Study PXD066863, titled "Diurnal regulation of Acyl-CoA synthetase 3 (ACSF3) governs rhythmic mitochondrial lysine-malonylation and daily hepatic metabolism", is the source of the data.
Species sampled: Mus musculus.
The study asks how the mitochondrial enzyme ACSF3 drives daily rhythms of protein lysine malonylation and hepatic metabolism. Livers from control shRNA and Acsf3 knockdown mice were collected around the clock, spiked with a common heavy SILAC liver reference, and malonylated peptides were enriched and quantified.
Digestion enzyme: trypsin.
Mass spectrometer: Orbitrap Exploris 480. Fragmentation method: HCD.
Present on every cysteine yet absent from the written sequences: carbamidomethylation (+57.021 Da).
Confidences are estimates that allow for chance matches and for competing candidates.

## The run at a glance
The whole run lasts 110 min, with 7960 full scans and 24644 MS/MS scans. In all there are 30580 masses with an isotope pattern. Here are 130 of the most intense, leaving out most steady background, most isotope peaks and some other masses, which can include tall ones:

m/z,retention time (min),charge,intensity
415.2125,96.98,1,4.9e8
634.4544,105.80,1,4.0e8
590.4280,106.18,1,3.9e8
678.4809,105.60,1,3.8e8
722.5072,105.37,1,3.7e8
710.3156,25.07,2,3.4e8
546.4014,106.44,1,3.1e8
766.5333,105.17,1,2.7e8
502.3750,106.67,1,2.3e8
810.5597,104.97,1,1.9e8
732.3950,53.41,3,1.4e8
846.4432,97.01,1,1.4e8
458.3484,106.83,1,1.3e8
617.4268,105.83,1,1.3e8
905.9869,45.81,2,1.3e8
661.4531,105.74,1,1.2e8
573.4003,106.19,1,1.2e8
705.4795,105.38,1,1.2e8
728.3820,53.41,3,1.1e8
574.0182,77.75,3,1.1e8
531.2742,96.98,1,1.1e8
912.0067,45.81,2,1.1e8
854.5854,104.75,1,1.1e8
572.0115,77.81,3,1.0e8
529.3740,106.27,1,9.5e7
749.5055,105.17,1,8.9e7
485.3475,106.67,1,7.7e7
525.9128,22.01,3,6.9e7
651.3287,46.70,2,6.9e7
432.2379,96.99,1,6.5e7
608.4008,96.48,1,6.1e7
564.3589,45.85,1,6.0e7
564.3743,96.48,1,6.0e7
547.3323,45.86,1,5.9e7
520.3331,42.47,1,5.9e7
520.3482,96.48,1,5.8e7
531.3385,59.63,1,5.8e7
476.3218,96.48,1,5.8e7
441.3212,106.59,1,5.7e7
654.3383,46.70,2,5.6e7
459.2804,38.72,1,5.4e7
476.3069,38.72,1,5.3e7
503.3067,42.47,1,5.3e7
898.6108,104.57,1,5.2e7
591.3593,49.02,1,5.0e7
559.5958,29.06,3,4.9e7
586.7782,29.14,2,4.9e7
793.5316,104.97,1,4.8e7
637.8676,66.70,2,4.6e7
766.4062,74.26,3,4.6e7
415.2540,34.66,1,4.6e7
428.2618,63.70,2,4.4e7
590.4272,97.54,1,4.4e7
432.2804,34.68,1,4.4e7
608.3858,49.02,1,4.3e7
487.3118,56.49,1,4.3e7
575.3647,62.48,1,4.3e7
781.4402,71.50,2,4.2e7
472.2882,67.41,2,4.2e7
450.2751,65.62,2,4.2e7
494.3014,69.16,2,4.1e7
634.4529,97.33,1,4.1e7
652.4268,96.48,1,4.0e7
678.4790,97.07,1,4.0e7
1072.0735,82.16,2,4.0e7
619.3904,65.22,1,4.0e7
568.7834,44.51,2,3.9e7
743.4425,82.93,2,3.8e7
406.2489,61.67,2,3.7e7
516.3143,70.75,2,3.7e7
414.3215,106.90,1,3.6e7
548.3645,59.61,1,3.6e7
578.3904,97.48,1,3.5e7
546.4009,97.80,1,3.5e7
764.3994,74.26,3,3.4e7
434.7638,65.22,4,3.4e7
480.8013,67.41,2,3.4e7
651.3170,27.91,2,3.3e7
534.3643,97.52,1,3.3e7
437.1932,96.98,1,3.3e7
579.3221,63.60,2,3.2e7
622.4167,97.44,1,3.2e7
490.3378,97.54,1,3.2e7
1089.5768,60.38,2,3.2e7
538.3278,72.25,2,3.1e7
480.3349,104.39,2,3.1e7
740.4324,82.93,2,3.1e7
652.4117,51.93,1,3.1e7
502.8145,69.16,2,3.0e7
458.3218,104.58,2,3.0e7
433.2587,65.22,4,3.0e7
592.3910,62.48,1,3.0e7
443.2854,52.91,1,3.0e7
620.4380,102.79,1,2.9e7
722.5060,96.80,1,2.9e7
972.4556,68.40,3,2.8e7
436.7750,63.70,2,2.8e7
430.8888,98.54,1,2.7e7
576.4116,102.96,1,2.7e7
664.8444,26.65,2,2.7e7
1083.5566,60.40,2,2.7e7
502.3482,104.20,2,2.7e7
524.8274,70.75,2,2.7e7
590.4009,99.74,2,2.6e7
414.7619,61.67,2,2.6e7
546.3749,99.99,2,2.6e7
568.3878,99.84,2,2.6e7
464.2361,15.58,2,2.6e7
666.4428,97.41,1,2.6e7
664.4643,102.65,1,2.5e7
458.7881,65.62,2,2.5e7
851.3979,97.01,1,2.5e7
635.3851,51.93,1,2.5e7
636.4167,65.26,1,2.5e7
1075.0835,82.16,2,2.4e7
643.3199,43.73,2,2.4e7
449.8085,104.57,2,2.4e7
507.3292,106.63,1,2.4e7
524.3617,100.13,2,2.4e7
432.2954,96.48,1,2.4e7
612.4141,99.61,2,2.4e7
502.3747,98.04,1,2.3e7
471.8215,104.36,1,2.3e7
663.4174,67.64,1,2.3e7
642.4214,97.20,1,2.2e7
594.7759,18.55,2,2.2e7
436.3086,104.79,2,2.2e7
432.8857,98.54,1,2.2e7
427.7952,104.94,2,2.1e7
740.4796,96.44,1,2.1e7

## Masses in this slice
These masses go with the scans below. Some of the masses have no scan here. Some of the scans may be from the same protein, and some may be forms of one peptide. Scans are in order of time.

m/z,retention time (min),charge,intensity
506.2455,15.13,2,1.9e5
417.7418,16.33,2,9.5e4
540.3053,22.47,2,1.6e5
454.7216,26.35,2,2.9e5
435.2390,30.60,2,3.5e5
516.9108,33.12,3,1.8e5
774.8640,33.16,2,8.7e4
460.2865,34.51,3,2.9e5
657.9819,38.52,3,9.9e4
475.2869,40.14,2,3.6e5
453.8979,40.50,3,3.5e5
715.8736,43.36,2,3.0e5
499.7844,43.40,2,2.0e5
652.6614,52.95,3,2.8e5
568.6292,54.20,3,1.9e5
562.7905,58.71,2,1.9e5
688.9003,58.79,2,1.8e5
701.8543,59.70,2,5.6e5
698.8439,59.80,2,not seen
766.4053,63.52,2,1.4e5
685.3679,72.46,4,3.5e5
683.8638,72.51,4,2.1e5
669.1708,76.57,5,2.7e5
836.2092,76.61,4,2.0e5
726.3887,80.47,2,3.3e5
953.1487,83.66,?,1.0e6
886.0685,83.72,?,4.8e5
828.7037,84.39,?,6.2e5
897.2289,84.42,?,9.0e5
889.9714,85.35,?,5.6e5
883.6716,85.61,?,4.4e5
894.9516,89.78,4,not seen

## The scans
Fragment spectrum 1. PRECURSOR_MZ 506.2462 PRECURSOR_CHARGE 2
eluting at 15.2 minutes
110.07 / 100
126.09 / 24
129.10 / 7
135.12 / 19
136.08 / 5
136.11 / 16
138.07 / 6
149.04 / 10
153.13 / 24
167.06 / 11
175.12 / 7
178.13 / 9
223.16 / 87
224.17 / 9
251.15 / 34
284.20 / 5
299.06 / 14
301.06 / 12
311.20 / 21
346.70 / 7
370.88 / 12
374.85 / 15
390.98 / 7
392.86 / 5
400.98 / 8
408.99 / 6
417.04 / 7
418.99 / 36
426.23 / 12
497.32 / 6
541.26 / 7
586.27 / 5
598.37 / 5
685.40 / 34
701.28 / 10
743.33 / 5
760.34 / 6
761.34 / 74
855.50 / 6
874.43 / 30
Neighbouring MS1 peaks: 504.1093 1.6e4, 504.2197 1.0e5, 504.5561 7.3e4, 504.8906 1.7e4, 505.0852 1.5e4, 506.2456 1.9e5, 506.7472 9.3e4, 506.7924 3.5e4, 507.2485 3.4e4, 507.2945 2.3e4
Fragment annotation:
- 153.13: y1 +K[Label:13C(6)]
- 224.17: y2 +A
- 311.20: y3 +S
- 426.23: y4 +D
- 541.26: y5 +D
- 761.34: y7 +GY
- 874.43: y8 +I
- 251.15: b2 +HI
- 586.27: b5 +GYD
- 701.28: b6 +D
- 135.12: y1-H2O
- 136.11: y1-NH3
- 743.33: y7-H2O
- 223.16: a2
- 110.07: imm. H
- 136.08: imm. Y
Best hit: HIGYDDSAK[Label:13C(6)]
Confidence: 0.99
Source protein: S-adenosylmethionine synthase isoform type-1 (Mat1a, Q91X83)

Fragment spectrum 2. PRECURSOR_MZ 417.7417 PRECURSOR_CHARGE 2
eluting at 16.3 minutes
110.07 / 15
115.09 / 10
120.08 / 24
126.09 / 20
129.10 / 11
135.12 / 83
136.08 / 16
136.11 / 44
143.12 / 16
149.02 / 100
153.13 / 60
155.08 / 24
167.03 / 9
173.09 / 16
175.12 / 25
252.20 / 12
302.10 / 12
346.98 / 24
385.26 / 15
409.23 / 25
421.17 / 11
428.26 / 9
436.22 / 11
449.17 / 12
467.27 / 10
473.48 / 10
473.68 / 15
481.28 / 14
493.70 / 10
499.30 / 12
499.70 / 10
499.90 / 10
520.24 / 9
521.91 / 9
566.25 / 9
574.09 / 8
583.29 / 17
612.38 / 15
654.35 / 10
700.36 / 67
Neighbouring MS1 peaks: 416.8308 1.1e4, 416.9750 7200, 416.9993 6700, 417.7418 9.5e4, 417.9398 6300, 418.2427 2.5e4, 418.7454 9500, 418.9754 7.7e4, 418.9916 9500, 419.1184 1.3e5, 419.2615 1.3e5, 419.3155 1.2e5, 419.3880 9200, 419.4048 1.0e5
Fragment annotation:
- 153.13: y1 +K[Label:13C(6)]
- 252.20: y2 +V
- 700.36: y6
- 436.22: b4
- 583.29: b5 +F
- 135.12: y1-H2O
- 136.11: y1-NH3
- 175.12: b2-NH3
- 566.25: b5-NH3
- 409.23: prec-NH3++
- 302.10: int. GED
- 449.17: int. GEDF
- 120.08: imm. F
Best hit: K[Label:13C(6)]GEDFVK[Label:13C(6)]
Confidence: 0.99
Source protein: Malate dehydrogenase, mitochondrial (Mdh2, P08249)

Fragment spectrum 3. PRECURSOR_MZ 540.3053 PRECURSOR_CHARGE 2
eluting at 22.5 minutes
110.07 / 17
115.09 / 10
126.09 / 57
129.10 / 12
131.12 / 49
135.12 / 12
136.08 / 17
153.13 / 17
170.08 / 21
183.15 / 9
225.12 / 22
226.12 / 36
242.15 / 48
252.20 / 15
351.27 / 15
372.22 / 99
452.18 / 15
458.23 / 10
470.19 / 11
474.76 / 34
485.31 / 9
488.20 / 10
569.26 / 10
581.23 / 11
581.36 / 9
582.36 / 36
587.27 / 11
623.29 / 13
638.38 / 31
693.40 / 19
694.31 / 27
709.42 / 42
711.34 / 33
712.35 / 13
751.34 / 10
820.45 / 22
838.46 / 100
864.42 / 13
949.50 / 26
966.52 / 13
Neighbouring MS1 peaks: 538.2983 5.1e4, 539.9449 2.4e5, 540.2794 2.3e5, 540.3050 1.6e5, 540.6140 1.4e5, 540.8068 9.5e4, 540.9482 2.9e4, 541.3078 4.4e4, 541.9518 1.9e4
Fragment annotation:
- 153.13: y1 +K[Label:13C(6)]
- 252.20: y2 +V
- 351.27: y3 +V
- 581.36: y5 +TE
- 638.38: y6 +G
- 709.42: y7 +A
- 838.46: y8 +E
- 966.52: y9 +Q
- 242.15: b2 +IQ
- 135.12: y1-H2O
- 820.45: y8-H2O
- 949.50: y9-NH3
- 474.76: y9-H2O++
- 225.12: b2-NH3
- 711.34: b7-H2O
Best hit: IQEAGTEVVK[Label:13C(6)]
Confidence: 0.99
Source protein: Malate dehydrogenase, mitochondrial (Mdh2, P08249)

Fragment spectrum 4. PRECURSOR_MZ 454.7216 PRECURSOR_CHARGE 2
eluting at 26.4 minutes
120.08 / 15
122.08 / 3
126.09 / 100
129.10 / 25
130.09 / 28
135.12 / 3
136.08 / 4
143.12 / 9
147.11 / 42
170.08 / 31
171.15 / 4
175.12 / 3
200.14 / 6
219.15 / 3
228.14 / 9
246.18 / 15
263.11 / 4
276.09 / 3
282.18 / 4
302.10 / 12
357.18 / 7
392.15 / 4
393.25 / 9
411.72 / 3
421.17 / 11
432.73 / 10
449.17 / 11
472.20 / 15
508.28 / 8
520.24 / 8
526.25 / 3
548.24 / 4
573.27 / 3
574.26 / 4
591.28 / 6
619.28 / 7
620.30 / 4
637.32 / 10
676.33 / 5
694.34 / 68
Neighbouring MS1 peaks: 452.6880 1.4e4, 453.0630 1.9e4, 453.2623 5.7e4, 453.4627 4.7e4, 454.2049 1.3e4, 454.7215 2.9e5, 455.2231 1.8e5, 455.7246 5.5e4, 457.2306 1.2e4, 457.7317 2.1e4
Fragment annotation:
- 147.11: y1 +K
- 246.18: y2 +V
- 393.25: y3 +F
- 508.28: y4 +D
- 637.32: y5 +E
- 694.34: y6 +G
- 129.10: y1-H2O
- 130.09: y1-NH3
- 620.30: y5-NH3
- 676.33: y6-H2O
- 302.10: int. GED
- 392.15: int. EDF
- 449.17: int. GEDF
- 120.08: imm. F
Best hit: K[Malonyl]GEDFVK
Confidence: 0.99
Source protein: Malate dehydrogenase, mitochondrial (Mdh2, P08249)

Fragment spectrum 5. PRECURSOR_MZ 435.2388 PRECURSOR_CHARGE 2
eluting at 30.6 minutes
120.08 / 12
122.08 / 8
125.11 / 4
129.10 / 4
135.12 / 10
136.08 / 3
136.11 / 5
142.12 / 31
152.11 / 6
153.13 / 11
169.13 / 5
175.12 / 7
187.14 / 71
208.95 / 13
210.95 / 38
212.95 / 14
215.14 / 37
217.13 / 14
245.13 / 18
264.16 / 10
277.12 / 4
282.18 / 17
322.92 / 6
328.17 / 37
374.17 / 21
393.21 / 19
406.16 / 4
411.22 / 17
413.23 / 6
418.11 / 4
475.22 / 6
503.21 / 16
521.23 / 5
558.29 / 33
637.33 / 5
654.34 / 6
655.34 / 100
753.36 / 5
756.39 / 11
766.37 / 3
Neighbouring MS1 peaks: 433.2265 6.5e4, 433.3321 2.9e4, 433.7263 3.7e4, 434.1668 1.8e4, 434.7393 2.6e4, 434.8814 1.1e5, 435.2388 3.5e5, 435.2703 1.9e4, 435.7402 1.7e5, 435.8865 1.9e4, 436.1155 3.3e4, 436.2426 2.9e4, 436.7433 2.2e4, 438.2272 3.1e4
Fragment annotation:
- 153.13: y1 +K[Label:13C(6)]
- 282.18: y2 +E
- 411.22: y3 +E
- 558.29: y4 +F
- 655.34: y5 +P
- 328.17: y5++
- 756.39: y6 +T
- 215.14: b2 +IT
- 135.12: y1-H2O
- 136.11: y1-NH3
- 264.16: y2-H2O
- 393.21: y3-H2O
- 637.33: y5-H2O
- 187.14: a2
- 217.13: int. PF-CO
- 245.13: int. PF
- 277.12: int. FE
- 374.17: int. PFE
- 406.16: int. FEE
- 475.22: int. TPFE
- 503.21: int. PFEE
- 120.08: imm. F
Best hit: ITPFEEK[Label:13C(6)]
Confidence: 0.99
Source protein: Malate dehydrogenase, mitochondrial (Mdh2, P08249)

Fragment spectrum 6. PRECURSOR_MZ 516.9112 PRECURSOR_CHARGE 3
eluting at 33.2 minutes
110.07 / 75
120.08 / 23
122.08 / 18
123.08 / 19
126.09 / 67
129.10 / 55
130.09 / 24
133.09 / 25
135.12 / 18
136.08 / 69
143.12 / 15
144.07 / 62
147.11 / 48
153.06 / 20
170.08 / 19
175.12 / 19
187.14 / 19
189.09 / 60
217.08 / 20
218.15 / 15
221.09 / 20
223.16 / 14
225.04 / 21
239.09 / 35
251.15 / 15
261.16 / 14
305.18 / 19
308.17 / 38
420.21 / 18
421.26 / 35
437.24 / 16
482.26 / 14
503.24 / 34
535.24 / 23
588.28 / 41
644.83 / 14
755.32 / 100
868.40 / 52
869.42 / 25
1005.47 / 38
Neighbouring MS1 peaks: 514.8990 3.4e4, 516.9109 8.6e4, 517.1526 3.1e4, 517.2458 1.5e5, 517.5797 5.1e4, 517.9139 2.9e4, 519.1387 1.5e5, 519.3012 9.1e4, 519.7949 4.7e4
Fragment annotation:
- 147.11: y1 +K
- 218.15: y2 +A
- 305.18: y3 +S
- 420.21: y4 +D
- 535.24: y5 +D
- 755.32: y7 +GY
- 868.40: y8 +I
- 1005.47: y9 +H
- 503.24: y9++
- 217.08: b2 +DT
- 129.10: y1-H2O
- 130.09: y1-NH3
- 189.09: a2
- 223.16: int. HI-CO
- 251.15: int. HI
- 308.17: int. HIG
- 110.07: imm. H
- 136.08: imm. Y
Best hit: DTIK[Malonyl]HIGYDDSAK
Confidence: 0.99
Source protein: S-adenosylmethionine synthase isoform type-1 (Mat1a, Q91X83)

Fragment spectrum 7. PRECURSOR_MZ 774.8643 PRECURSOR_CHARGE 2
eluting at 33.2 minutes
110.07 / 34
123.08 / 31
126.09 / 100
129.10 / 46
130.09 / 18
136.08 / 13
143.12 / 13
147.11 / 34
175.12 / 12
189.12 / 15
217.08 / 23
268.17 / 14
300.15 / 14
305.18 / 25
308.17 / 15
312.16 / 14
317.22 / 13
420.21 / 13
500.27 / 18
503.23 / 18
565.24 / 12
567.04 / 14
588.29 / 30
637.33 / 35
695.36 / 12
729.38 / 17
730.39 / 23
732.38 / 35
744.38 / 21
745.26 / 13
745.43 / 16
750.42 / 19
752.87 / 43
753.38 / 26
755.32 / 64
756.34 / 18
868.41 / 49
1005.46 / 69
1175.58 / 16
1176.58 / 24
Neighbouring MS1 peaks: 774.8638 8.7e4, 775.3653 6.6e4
Same neutral mass as scan 6, at another charge and at about the same time. The peaks in common include scan 6's b2, y1, y3, y4, y7, y8, y9 and y9++.
Fragment annotation:
- 147.11: y1 +K
- 305.18: y3 +SA
- 420.21: y4 +D
- 755.32: y7 +GYD
- 868.41: y8 +I
- 1005.46: y9 +H
- 503.23: y9++
- 217.08: b2 +DT
- 129.10: y1-H2O
- 130.09: y1-NH3
- 312.16: b3-H2O
- 308.17: int. HIG
- 110.07: imm. H
- 136.08: imm. Y
Best hit: DTIK[Malonyl]HIGYDDSAK
Confidence: 0.99
Source protein: S-adenosylmethionine synthase isoform type-1 (Mat1a, Q91X83)

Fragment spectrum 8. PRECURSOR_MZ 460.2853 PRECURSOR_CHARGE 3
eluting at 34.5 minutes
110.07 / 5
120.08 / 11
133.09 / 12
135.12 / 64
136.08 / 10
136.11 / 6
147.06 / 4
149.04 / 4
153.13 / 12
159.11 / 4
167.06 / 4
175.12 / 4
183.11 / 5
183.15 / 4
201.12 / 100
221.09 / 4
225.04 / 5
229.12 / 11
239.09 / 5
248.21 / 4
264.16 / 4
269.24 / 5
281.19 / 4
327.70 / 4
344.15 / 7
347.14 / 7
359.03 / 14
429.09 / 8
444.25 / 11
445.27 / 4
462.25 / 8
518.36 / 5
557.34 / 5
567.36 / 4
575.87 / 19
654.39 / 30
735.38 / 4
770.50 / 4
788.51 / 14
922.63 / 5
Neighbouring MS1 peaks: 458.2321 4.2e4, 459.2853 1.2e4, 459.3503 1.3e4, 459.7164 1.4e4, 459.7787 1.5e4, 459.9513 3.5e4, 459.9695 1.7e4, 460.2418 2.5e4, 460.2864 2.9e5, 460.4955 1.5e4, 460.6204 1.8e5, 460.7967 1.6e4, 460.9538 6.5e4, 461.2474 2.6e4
Fragment annotation:
- 153.13: y1 +K[Label:13C(6)]
- 281.19: y2 +Q
- 444.25: y3 +Y
- 557.34: y4 +I
- 654.39: y5 +P
- 327.70: y5++
- 788.51: y6 +K[Label:13C(6)]
- 922.63: y7 +K[Label:13C(6)]
- 518.36: y8++ +L
- 575.87: y9++ +D
- 229.12: b2 +DL
- 344.15: b3 +D
- 135.12: y1-H2O
- 136.11: y1-NH3
- 264.16: y2-NH3
- 567.36: y9-NH3++
- 201.12: a2
- 248.21: int. LK[Label:13C(6)]
- 269.24: int. K[Label:13C(6)]K[Label:13C(6)]
- 136.08: imm. Y
Best hit: DLDLK[Label:13C(6)]K[Label:13C(6)]PIYQK[Label:13C(6)]
Confidence: 0.99
Source protein: S-adenosylmethionine synthase isoform type-1 (Mat1a, Q91X83)

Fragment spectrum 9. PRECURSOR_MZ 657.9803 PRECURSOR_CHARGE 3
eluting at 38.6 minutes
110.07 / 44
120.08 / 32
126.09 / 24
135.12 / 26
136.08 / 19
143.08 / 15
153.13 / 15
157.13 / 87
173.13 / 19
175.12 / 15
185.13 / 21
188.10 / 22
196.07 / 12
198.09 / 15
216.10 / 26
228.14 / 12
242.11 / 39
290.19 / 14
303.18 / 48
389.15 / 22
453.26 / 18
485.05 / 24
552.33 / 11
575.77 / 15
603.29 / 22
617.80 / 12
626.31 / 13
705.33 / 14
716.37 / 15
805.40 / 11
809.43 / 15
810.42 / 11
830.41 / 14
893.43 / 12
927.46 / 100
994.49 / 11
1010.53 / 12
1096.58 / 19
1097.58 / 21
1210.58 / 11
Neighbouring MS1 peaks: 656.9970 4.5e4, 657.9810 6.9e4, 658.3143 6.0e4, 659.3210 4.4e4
Fragment annotation:
- 153.13: y1 +K[Label:13C(6)]
- 994.49: y8
- 1210.58: y10 +SE
- 705.33: y12++ +AQ
- 805.40: y14++ +TV
- 216.10: b2 +NT
- 135.12: y1-H2O
- 198.09: b2-H2O
- 188.10: a2
- 110.07: imm. H
- 120.08: imm. F
- 136.08: imm. Y
Best hit: NTFTVAQSEHFDAHYAK[Label:13C(6)]
Confidence: 0.85
Source protein: Sulfotransferase 1A1 (Sult1a1, P52840)

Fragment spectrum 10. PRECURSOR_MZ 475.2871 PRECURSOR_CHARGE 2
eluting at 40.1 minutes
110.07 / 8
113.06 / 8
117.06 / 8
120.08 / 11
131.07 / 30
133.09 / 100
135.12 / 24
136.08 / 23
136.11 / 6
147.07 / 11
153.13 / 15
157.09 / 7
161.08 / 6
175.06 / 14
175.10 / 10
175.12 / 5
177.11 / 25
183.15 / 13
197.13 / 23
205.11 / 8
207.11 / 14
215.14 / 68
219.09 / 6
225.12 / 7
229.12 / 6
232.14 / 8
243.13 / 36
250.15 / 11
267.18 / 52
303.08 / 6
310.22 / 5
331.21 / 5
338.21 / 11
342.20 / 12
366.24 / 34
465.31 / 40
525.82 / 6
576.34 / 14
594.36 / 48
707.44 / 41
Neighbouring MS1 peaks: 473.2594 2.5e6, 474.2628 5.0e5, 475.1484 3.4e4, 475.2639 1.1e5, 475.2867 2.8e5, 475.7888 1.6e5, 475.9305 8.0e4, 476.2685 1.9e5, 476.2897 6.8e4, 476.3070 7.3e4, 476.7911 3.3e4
Fragment annotation:
- 153.13: y1 +K[Label:13C(6)]
- 267.18: y2 +N
- 366.24: y3 +V
- 465.31: y4 +V
- 594.36: y5 +E
- 707.44: y6 +L
- 243.13: b2 +EL
- 135.12: y1-H2O
- 136.11: y1-NH3
- 250.15: y2-NH3
- 576.34: y5-H2O
- 225.12: b2-H2O
- 338.21: b3-H2O
- 215.14: a2
- 229.12: int. EV
- 342.20: int. LEV
Best hit: ELLEVVNK[Label:13C(6)]
Confidence: 0.99
Source protein: S-adenosylmethionine synthase isoform type-1 (Mat1a, Q91X83)

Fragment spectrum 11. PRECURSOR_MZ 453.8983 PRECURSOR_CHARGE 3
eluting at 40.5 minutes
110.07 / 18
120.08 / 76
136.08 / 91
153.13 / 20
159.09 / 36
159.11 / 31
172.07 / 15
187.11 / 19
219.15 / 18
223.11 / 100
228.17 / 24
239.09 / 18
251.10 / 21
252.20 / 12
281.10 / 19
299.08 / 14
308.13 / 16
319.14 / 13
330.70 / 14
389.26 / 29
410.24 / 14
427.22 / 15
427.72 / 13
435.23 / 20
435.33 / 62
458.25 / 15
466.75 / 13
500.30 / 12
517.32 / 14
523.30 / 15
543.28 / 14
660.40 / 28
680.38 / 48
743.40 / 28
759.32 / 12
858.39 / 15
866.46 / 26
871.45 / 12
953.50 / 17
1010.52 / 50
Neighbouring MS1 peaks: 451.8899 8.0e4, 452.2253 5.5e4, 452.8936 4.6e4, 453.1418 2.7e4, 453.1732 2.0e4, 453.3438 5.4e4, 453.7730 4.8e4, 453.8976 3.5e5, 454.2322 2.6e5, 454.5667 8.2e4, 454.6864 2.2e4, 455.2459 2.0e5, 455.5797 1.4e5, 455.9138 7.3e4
Fragment annotation:
- 153.13: y1 +K[Label:13C(6)]
- 252.20: y2 +V
- 389.26: y3 +H
- 517.32: y4 +Q
- 680.38: y5 +Y
- 866.46: y6 +W
- 953.50: y7 +S
- 1010.52: y8 +G
- 187.11: b2 +VS
- 500.30: y4-NH3
- 159.11: a2
- 223.11: int. SY-CO
- 251.10: int. SY
- 308.13: int. SYG
- 110.07: imm. H
- 136.08: imm. Y
- 159.09: imm. W
Best hit: VSYGSWYQHVK[Label:13C(6)]
Confidence: 0.99
Source protein: Sulfotransferase 1A1 (Sult1a1, P52840)

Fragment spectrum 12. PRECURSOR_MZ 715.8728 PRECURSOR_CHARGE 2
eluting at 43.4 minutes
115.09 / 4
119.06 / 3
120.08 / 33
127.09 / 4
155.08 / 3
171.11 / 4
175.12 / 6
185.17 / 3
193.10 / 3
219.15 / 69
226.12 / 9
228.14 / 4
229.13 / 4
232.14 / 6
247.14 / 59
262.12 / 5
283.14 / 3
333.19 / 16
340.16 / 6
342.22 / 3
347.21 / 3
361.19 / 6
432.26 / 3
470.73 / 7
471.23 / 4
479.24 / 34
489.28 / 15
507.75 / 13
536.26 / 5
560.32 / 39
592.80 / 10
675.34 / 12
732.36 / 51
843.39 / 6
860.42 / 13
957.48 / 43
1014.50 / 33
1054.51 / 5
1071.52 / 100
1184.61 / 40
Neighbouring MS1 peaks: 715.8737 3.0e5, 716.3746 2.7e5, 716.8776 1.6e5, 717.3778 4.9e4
Fragment annotation:
- 175.12: y1 +R
- 232.14: y2 +G
- 333.19: y3 +T
- 432.26: y4 +V
- 489.28: y5 +G
- 560.32: y6 +A
- 675.34: y7 +D
- 732.36: y8 +G
- 860.42: y9 +Q
- 957.48: y10 +P
- 479.24: y10++
- 1014.50: y11 +G
- 507.75: y11++
- 1071.52: y12 +G
- 536.26: y12++
- 1184.61: y13 +I
- 592.80: y13++
- 247.14: b2 +FV
- 843.39: y9-NH3
- 470.73: y10-NH3++
- 342.22: b3-H2O
- 219.15: a2
- 127.09: int. GP-CO
- 155.08: int. GP
- 171.11: int. IG
- 226.12: int. PQ
- 228.14: int. IGG
- 283.14: int. GPQ
- 340.16: int. GGPQ
- 120.08: imm. F
Best hit: FVIGGPQGDAGVTGR
Confidence: 0.99
Source protein: S-adenosylmethionine synthase isoform type-1 (Mat1a, Q91X83)

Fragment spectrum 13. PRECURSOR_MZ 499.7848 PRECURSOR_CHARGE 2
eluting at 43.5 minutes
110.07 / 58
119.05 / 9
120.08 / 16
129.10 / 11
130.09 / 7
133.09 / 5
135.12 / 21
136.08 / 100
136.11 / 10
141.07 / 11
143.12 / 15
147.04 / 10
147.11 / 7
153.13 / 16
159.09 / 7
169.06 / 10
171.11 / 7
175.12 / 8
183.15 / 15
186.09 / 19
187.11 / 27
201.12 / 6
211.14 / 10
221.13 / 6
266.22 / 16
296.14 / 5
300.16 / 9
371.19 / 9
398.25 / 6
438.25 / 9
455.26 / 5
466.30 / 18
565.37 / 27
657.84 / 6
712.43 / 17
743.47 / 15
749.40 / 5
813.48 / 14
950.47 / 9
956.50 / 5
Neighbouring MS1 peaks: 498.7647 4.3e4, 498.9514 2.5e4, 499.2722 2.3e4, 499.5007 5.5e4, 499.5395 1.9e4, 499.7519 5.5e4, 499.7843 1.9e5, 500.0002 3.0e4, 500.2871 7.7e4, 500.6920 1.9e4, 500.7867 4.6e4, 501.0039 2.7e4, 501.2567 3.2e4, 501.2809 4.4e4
Fragment annotation:
- 153.13: y1 +K[Label:13C(6)]
- 266.22: y2 +L
- 466.30: y4 +AE
- 565.37: y5 +V
- 712.43: y6 +F
- 813.48: y7 +T
- 186.09: b2 +AN
- 135.12: y1-H2O
- 136.11: y1-NH3
- 455.26: y8-H2O++
- 169.06: b2-NH3
- 300.16: int. VAE
- 120.08: imm. F
Best hit: ANTFVAELK[Label:13C(6)]
Confidence: 0.99
Source protein: Malate dehydrogenase, mitochondrial (Mdh2, P08249)

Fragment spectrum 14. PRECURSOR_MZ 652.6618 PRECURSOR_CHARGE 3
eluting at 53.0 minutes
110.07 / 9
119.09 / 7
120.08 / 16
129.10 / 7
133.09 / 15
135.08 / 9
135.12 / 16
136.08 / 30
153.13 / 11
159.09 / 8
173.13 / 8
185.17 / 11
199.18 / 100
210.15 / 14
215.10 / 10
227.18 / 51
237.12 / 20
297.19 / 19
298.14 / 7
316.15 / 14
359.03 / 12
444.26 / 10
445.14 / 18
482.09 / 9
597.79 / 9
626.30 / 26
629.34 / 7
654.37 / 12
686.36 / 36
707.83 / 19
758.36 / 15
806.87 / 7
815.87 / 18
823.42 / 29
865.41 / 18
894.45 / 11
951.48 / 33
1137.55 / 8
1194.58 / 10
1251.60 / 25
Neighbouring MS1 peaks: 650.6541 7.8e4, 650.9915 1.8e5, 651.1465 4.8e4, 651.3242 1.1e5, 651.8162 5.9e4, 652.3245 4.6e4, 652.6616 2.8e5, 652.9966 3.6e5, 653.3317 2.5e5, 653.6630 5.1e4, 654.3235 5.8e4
Fragment annotation:
- 153.13: y1 +K[Label:13C(6)]
- 210.15: y2 +G
- 297.19: y3 +S
- 444.26: y4 +F
- 629.34: y7 +GGA
- 686.36: y8 +G
- 823.42: y9 +H
- 894.45: y10 +A
- 951.48: y11 +G
- 1137.55: y12 +W
- 1194.58: y13 +G
- 597.79: y13++
- 1251.60: y14 +G
- 626.30: y14++
- 707.83: y15++ +Y
- 758.36: y16++ +T
- 815.87: y17++ +D
- 865.41: y18++ +V
- 227.18: b2 +II
- 135.12: y1-H2O
- 806.87: y17-H2O++
- 199.18: a2
- 215.10: int. VD
- 298.14: int. VDT-H2O
- 316.15: int. VDT
- 110.07: imm. H
- 120.08: imm. F
- 136.08: imm. Y
- 159.09: imm. W
Best hit: IIVDTYGGWGAHGGGAFSGK[Label:13C(6)]
Confidence: 0.99
Source protein: S-adenosylmethionine synthase isoform type-1 (Mat1a, Q91X83) (or a close relative)

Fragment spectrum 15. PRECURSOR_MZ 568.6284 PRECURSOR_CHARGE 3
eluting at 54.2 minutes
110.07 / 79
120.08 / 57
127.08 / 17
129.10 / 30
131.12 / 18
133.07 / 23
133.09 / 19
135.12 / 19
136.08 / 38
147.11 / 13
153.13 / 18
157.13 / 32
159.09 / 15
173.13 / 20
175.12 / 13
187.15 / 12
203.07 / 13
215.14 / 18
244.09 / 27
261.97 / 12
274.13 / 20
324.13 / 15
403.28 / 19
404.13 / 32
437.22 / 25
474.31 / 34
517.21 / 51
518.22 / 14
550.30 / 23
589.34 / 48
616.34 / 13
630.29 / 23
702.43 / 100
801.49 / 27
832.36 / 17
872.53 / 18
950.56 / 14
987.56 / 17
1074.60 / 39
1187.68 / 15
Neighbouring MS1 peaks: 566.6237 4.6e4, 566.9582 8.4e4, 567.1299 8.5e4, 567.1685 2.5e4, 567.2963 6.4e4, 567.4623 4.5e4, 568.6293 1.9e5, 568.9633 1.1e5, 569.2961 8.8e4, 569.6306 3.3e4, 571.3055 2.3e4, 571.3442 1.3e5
Fragment annotation:
- 153.13: y1 +K[Label:13C(6)]
- 403.28: y3 +HL
- 474.31: y4 +A
- 589.34: y5 +D
- 702.43: y6 +L
- 801.49: y7 +V
- 872.53: y8 +A
- 987.56: y9 +D
- 1074.60: y10 +S
- 1187.68: y11 +I
- 274.13: b2 +IC
- 517.21: b4 +DQ
- 630.29: b5 +I
- 832.36: b7 +SD
- 135.12: y1-H2O
- 203.07: int. SD
- 244.09: int. DQ
- 324.13: int. DAH
- 404.13: int. CDQ
- 437.22: int. LDAH
- 110.07: imm. H
Best hit: ICDQISDAVLDAHLK[Label:13C(6)]
Confidence: 0.99
Source protein: S-adenosylmethionine synthase isoform type-1 (Mat1a, Q91X83)

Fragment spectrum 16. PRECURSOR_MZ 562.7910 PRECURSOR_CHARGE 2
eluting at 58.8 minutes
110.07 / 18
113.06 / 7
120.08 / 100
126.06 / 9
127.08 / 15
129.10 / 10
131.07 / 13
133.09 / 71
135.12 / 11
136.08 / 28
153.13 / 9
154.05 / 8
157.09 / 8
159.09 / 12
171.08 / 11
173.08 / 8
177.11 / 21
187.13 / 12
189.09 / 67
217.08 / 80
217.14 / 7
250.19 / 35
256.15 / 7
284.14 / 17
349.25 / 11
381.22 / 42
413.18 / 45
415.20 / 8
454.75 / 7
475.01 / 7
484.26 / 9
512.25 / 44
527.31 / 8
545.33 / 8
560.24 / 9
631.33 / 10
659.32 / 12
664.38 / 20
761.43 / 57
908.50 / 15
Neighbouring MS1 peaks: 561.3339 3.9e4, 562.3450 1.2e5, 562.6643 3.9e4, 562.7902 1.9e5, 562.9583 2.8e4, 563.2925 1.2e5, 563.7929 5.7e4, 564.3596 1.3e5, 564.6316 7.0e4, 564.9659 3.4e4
Fragment annotation:
- 153.13: y1 +K[Label:13C(6)]
- 250.19: y2 +P
- 349.25: y3 +V
- 664.38: y5 +WE
- 761.43: y6 +P
- 381.22: y6++
- 908.50: y7 +F
- 454.75: y7++
- 217.08: b2 +SE
- 135.12: y1-H2O
- 189.09: a2
- 256.15: int. PW-CO
- 284.14: int. PW
- 413.18: int. PWE
- 415.20: int. WEV
- 512.25: int. PWEV
- 120.08: imm. F
- 159.09: imm. W
Best hit: SEFPWEVPK[Label:13C(6)]
Confidence: 0.99
Source protein: S-adenosylmethionine synthase isoform type-1 (Mat1a, Q91X83)

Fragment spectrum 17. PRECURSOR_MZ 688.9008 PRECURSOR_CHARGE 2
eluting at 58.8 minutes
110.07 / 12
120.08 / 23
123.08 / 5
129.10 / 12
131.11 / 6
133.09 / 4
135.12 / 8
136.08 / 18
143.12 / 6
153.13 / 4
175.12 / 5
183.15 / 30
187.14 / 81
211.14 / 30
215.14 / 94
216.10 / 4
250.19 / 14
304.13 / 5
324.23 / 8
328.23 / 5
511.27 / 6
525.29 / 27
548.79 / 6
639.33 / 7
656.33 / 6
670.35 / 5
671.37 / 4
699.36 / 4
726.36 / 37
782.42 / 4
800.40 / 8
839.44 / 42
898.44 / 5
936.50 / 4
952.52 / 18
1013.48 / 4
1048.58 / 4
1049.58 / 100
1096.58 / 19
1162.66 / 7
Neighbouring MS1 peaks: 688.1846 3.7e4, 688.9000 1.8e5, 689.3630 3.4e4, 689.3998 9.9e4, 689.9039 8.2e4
Fragment annotation:
- 153.13: y1 +K[Label:13C(6)]
- 250.19: y2 +P
- 511.27: y4 +CT
- 639.33: y5 +Q
- 726.36: y6 +S
- 839.44: y7 +I
- 952.52: y8 +L
- 1049.58: y9 +P
- 525.29: y9++
- 1162.66: y10 +I
- 215.14: b2 +TI
- 328.23: b3 +I
- 135.12: y1-H2O
- 187.14: a2
- 183.15: int. IP-CO
- 211.14: int. IP
- 216.10: int. SQ
- 324.23: int. IIP
- 699.36: int. PLISQC
Best hit: TIIPLISQCTPK[Label:13C(6)]
Confidence: 0.99
Source protein: Malate dehydrogenase, mitochondrial (Mdh2, P08249)

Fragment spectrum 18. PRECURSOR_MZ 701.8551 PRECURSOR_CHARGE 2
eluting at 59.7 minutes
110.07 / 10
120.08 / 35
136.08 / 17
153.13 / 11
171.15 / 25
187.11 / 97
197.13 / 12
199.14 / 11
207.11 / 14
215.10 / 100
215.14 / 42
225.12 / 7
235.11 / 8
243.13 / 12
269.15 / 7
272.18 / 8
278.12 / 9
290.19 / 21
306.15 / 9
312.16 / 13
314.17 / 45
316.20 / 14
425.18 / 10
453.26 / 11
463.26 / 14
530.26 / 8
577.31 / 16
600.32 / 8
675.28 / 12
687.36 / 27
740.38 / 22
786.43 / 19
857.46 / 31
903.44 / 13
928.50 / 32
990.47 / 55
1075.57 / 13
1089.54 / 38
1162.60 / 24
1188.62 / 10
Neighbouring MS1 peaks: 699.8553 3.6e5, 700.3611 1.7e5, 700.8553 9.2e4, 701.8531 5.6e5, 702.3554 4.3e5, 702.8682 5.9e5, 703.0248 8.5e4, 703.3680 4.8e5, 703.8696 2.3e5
Fragment annotation:
- 153.13: y1 +K[Label:13C(6)]
- 316.20: y2 +Y
- 463.26: y3 +F
- 577.31: y4 +N
- 740.38: y5 +Y
- 903.44: y6 +Y
- 990.47: y7 +S
- 1089.54: y8 +V
- 1188.62: y9 +V
- 215.10: b2 +DV
- 314.17: b3 +V
- 187.11: a2
- 171.15: int. VV-CO
- 199.14: int. VV
- 278.12: int. YN
- 425.18: int. YNF
- 120.08: imm. F
- 136.08: imm. Y
Best hit: DVVVSYYNFYK[Label:13C(6)]
Confidence: 0.99
Source protein: Sulfotransferase 1A1 (Sult1a1, P52840)

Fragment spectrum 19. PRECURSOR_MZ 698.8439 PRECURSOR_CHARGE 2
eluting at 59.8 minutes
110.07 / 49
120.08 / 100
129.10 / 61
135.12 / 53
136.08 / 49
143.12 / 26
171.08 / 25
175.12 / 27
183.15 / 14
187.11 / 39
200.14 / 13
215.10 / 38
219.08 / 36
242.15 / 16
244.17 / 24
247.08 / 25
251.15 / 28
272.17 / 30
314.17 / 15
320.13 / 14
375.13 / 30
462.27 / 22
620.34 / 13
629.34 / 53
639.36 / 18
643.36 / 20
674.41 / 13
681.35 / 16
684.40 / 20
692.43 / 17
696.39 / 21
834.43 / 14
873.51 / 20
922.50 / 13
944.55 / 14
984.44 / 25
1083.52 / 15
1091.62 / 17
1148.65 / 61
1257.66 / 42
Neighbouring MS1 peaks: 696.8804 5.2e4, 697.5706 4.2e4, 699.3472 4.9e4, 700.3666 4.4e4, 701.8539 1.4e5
Against scan 18, this peptide measures about 6.02 Da lighter. Recurring here: that scan's b2 and b3. Moved by the same mass: scan 18's y7 to 984.44, y8 to 1083.52.
Fragment annotation:
- 984.44: y7
- 1083.52: y8 +V
- 215.10: b2 +DV
- 314.17: b3 +V
- 129.10: y1-H2O
- 187.11: a2
- 120.08: imm. F
- 136.08: imm. Y
Best hit: DVVVSYYNFYK
Confidence: 0.90
Source protein: Sulfotransferase 1A1 (Sult1a1, P52840)

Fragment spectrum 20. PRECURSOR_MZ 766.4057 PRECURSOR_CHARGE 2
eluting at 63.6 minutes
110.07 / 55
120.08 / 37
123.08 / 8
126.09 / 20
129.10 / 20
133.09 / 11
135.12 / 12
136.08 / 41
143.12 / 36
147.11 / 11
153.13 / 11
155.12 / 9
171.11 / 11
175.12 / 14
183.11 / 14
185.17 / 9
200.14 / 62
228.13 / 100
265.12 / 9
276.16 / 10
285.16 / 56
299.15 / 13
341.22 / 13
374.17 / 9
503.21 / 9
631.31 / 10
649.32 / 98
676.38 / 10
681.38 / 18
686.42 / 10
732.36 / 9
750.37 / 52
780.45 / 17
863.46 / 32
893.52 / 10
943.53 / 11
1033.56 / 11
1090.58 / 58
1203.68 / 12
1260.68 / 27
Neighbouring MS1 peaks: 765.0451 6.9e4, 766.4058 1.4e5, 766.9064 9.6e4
Fragment annotation:
- 147.11: y1 +K
- 276.16: y2 +E
- 649.32: y5 +PFE
- 750.37: y6 +T
- 863.46: y7 +I
- 228.13: b2 +NL
- 285.16: b3 +G
- 129.10: y1-H2O
- 631.31: y5-H2O
- 732.36: y6-H2O
- 200.14: a2
- 143.12: int. LG-CO
- 171.11: int. LG
- 341.22: int. LGIG
- 374.17: int. PFE
- 503.21: int. PFEE
- 120.08: imm. F
Best hit: NLGIGK[Malonyl]ITPFEEK
Confidence: 0.99
Source protein: Malate dehydrogenase, mitochondrial (Mdh2, P08249)

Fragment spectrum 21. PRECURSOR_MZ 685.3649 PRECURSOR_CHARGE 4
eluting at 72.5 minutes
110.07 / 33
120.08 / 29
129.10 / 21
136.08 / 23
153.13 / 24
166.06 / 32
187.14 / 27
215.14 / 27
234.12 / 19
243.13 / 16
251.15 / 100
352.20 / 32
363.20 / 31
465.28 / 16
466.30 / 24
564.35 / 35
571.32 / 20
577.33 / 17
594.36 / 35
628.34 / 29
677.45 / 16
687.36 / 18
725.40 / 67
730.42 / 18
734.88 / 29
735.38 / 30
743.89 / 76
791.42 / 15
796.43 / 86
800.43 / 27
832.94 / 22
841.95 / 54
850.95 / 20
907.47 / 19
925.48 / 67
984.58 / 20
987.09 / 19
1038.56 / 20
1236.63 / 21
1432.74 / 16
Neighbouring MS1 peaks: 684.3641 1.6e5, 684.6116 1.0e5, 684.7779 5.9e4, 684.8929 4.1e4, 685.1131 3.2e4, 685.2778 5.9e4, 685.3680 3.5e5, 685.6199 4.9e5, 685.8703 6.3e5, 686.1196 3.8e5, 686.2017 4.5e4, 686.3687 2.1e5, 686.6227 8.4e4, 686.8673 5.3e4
Fragment annotation:
- 153.13: y1 +K[Label:13C(6)]
- 466.30: y4 +EAL
- 594.36: y5 +Q
- 725.40: y6 +M
- 363.20: y6++
- 796.43: y7 +A
- 925.48: y8 +E
- 1038.56: y9 +L
- 251.15: b2 +IH
- 352.20: b3 +T
- 465.28: b4 +I
- 564.35: b5 +V
- 743.89: b13++
- 800.43: b14++ +I
- 850.95: b15++ +T
- 577.33: y5-NH3
- 907.47: y8-H2O
- 734.88: b13-H2O++
- 735.38: b13-NH3++
- 791.42: b14-H2O++
- 841.95: b15-H2O++
- 187.14: int. TI-CO
- 215.14: int. TI
- 243.13: int. LE
- 110.07: imm. H
Best hit: IHTIVISVQHNEDITLEAMQEALK[Label:13C(6)]
Confidence: 0.99
Source protein: S-adenosylmethionine synthase isoform type-1 (Mat1a, Q91X83)

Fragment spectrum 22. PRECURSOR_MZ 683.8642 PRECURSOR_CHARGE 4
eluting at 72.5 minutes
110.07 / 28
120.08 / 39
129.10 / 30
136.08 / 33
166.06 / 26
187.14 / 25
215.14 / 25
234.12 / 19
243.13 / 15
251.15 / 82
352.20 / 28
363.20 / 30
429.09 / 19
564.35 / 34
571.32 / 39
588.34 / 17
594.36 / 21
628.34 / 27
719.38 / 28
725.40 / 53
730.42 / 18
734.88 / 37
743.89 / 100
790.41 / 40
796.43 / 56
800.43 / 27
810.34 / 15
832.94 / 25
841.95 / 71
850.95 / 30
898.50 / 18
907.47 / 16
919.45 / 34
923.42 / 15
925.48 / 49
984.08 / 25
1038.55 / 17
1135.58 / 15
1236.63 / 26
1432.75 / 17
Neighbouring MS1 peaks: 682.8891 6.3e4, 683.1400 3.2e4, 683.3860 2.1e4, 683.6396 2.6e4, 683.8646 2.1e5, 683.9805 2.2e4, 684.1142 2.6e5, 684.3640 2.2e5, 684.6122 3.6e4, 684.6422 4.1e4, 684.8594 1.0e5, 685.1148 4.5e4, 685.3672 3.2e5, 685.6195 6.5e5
Relative to scan 21, this peptide measures about 6.00 Da lighter. Shared peaks include that scan's b2, b3, b5, b13++, b14++ and b15++. Moved by the same mass: that scan's y6 to 719.38, y7 to 790.41.
Fragment annotation:
- 588.34: y5
- 719.38: y6 +M
- 790.41: y7 +A
- 919.45: y8 +E
- 251.15: b2 +IH
- 352.20: b3 +T
- 564.35: b5 +IV
- 743.89: b13++
- 800.43: b14++ +I
- 850.95: b15++ +T
- 129.10: y1-H2O
- 734.88: b13-H2O++
- 841.95: b15-H2O++
- 898.50: b16-H2O++
- 187.14: int. TI-CO
- 215.14: int. TI
- 243.13: int. LE
- 110.07: imm. H
Best hit: IHTIVISVQHNEDITLEAMQEALK
Confidence: 0.90
Source protein: S-adenosylmethionine synthase isoform type-1 (Mat1a, Q91X83)

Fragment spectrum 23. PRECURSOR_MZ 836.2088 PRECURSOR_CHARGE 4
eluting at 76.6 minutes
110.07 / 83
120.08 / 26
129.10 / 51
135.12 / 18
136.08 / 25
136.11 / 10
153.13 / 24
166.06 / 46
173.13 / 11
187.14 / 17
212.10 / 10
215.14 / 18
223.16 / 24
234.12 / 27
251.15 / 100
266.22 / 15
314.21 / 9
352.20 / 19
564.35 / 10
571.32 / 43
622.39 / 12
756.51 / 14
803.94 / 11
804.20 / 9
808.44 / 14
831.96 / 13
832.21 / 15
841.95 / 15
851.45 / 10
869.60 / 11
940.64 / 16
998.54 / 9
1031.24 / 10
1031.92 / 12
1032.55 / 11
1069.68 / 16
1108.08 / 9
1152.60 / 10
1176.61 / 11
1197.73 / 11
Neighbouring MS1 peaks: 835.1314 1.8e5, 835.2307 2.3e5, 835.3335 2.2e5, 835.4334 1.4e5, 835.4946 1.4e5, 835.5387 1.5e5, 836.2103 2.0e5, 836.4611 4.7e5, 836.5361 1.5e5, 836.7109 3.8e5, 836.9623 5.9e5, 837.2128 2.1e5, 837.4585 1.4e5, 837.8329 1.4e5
Compared with scan 21, the neutral mass is about 603.38 Da heavier. Recurring here: that scan's b2, b3, b5 and y1. Moved by the same mass: scan 21's y4 to 1069.68 (y9 here), y5 to 1197.73 (y10 here).
Fragment annotation:
- 153.13: y1 +K[Label:13C(6)]
- 266.22: y2 +I
- 622.39: y5 +EQV
- 756.51: y6 +K[Label:13C(6)]
- 869.60: y7 +L
- 940.64: y8 +A
- 314.21: y8+++
- 1069.68: y9 +E
- 1197.73: y10 +Q
- 1031.24: y27+++
- 251.15: b2 +IH
- 352.20: b3 +T
- 564.35: b5 +IV
- 135.12: y1-H2O
- 136.11: y1-NH3
- 841.95: b15-H2O++
- 998.54: b18-H2O++
- 223.16: a2
- 831.96: prec-NH3++++
- 187.14: int. TI-CO
- 215.14: int. TI
- 110.07: imm. H
- 832.21: prec-NH3++++ M+1
Best hit: IHTIVISVQHNEDITLEAMQEALK[Label:13C(6)]EQVIK[Label:13C(6)]
Confidence: 0.90
Source protein: S-adenosylmethionine synthase isoform type-1 (Mat1a, Q91X83)

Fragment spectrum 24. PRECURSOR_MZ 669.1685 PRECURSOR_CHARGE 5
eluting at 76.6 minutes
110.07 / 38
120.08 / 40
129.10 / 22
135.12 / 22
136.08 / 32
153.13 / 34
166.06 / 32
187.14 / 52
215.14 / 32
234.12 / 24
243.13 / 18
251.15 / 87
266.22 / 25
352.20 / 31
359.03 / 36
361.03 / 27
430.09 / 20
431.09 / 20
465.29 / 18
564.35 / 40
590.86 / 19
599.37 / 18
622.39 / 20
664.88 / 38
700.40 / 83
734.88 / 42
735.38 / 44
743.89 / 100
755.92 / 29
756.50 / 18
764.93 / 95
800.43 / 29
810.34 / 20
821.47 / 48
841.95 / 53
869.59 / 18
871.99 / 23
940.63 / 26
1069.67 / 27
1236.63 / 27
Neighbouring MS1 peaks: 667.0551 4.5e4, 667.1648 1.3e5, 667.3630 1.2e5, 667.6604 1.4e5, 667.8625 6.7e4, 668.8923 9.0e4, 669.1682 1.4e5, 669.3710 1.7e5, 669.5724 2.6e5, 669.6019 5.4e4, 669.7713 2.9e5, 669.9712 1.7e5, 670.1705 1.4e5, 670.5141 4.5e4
The same neutral mass as scan 23, at another charge and at about the same time. Recurring here: that scan's b5, y1, y2, y5, y6, y7, y8 and y9.
Fragment annotation:
- 153.13: y1 +K[Label:13C(6)]
- 266.22: y2 +I
- 622.39: y5 +EQV
- 756.50: y6 +K[Label:13C(6)]
- 869.59: y7 +L
- 940.63: y8 +A
- 1069.67: y9 +E
- 664.88: y11++ +MQ
- 700.40: y12++ +A
- 764.93: y13++ +E
- 821.47: y14++ +L
- 871.99: y15++ +T
- 251.15: b2 +IH
- 352.20: b3 +T
- 465.29: b4 +I
- 564.35: b5 +V
- 743.89: b13++
- 800.43: b14++ +I
- 135.12: y1-H2O
- 590.86: y10-NH3++
- 755.92: y13-H2O++
- 734.88: b13-H2O++
- 841.95: b15-H2O++
- 187.14: int. TI-CO
- 215.14: int. TI
- 243.13: int. LE
- 110.07: imm. H
- 735.38: b13-H2O++ M+1
Best hit: IHTIVISVQHNEDITLEAMQEALK[Label:13C(6)]EQVIK[Label:13C(6)]
Confidence: 0.99
Source protein: S-adenosylmethionine synthase isoform type-1 (Mat1a, Q91X83)

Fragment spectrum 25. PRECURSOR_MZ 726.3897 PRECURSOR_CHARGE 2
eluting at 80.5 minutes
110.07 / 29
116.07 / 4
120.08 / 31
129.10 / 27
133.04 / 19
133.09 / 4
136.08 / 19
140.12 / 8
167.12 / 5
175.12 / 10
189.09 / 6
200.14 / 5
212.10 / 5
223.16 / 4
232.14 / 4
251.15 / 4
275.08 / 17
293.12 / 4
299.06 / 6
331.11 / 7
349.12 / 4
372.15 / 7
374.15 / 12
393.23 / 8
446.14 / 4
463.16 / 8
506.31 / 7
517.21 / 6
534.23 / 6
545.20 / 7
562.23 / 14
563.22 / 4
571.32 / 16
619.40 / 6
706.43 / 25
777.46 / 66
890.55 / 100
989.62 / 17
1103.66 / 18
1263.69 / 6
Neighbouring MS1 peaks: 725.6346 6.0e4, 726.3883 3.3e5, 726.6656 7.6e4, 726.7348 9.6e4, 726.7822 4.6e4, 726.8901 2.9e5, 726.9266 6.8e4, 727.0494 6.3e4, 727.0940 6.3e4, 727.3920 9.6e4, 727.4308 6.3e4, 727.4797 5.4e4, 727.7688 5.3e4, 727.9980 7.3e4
Fragment annotation:
- 175.12: y1 +R
- 393.23: y3 +FA
- 506.31: y4 +I
- 619.40: y5 +L
- 706.43: y6 +S
- 777.46: y7 +A
- 890.55: y8 +I
- 989.62: y9 +V
- 1103.66: y10 +N
- 1263.69: y11 +C
- 189.09: b2 +ST
- 349.12: b3 +C
- 463.16: b4 +N
- 562.23: b5 +V
- 331.11: b3-H2O
- 446.14: b4-NH3
- 545.20: b5-NH3
- 534.23: a5
- 275.08: int. CN
- 374.15: int. CNV
- 120.08: imm. F
- 133.04: imm. C(cam)
Best hit: STCNVIASLIFAR
Confidence: 0.99
Source protein: Cytochrome P450 2D9 (Cyp2d9, P11714)

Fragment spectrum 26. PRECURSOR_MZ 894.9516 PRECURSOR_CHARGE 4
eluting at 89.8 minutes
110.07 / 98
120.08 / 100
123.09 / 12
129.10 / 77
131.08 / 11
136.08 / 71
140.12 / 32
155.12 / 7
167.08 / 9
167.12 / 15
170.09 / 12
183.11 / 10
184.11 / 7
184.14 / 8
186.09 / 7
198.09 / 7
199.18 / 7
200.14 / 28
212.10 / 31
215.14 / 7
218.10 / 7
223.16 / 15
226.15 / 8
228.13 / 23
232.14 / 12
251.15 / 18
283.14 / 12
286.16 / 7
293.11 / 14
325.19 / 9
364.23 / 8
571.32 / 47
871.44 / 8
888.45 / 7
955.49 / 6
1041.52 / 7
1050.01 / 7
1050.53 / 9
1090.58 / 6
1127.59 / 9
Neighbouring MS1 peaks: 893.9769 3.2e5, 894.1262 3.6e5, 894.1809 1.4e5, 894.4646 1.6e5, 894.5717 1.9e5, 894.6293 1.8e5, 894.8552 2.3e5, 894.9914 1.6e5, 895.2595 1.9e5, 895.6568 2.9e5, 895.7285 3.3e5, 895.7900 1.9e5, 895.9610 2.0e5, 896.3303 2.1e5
Fragment annotation: -
Best hit: no confident match

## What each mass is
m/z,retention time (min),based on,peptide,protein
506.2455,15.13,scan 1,HIGYDDSAK[Label:13C(6)],Mat1a
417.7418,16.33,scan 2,K[Label:13C(6)]GEDFVK[Label:13C(6)],Mdh2
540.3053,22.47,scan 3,IQEAGTEVVK[Label:13C(6)],Mdh2
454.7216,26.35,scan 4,K[Malonyl]GEDFVK,Mdh2
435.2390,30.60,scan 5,ITPFEEK[Label:13C(6)],Mdh2
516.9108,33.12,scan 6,DTIK[Malonyl]HIGYDDSAK,Mat1a
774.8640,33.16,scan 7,DTIK[Malonyl]HIGYDDSAK,Mat1a
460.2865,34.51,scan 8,DLDLK[Label:13C(6)]K[Label:13C(6)]PIYQK[Label:13C(6)],Mat1a
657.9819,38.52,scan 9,NTFTVAQSEHFDAHYAK[Label:13C(6)],Sult1a1
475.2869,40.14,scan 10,ELLEVVNK[Label:13C(6)],Mat1a
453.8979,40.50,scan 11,VSYGSWYQHVK[Label:13C(6)],Sult1a1
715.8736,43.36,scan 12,FVIGGPQGDAGVTGR,Mat1a
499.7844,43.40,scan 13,ANTFVAELK[Label:13C(6)],Mdh2
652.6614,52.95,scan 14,IIVDTYGGWGAHGGGAFSGK[Label:13C(6)],Mat1a (or a close relative)
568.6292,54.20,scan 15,ICDQISDAVLDAHLK[Label:13C(6)],Mat1a
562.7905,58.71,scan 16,SEFPWEVPK[Label:13C(6)],Mat1a
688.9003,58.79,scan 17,TIIPLISQCTPK[Label:13C(6)],Mdh2
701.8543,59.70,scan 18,DVVVSYYNFYK[Label:13C(6)],Sult1a1
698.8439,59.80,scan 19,DVVVSYYNFYK,Sult1a1
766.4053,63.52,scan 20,NLGIGK[Malonyl]ITPFEEK,Mdh2
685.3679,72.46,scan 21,IHTIVISVQHNEDITLEAMQEALK[Label:13C(6)],Mat1a
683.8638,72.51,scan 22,IHTIVISVQHNEDITLEAMQEALK,Mat1a
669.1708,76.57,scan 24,IHTIVISVQHNEDITLEAMQEALK[Label:13C(6)]EQVIK[Label:13C(6)],Mat1a
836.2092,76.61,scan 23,IHTIVISVQHNEDITLEAMQEALK[Label:13C(6)]EQVIK[Label:13C(6)],Mat1a
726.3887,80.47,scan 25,STCNVIASLIFAR,Cyp2d9
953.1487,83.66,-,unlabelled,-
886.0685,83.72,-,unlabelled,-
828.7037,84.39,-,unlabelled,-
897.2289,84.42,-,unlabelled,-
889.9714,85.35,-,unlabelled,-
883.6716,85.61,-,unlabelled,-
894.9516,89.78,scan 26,unlabelled,-

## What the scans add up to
- Scans 1, 6, 7, 8, 10, 12, 14, 15, 16, 21, 22, 23 and 24: 10 peptides of S-adenosylmethionine synthase isoform type-1 (Mat1a, Q91X83). These scans cover residues 34-48, 86-98, 201-229, 251-265, 267-286, 345-352, 364-374 and 384-392 of its 396 residues. 1 of the peptides could also come from a close relative.
- Scans 2, 3, 4, 5, 13, 17 and 20: 6 peptides of Malate dehydrogenase, mitochondrial (Mdh2, P08249). These scans cover residues 177-185, 204-215, 230-239, 302-314 and 329-335 of its 338 residues.
- Scans 9, 11, 18 and 19: 3 peptides of Sulfotransferase 1A1 (Sult1a1, P52840). These scans cover residues 130-140, 163-173 and 262-278 of its 291 residues.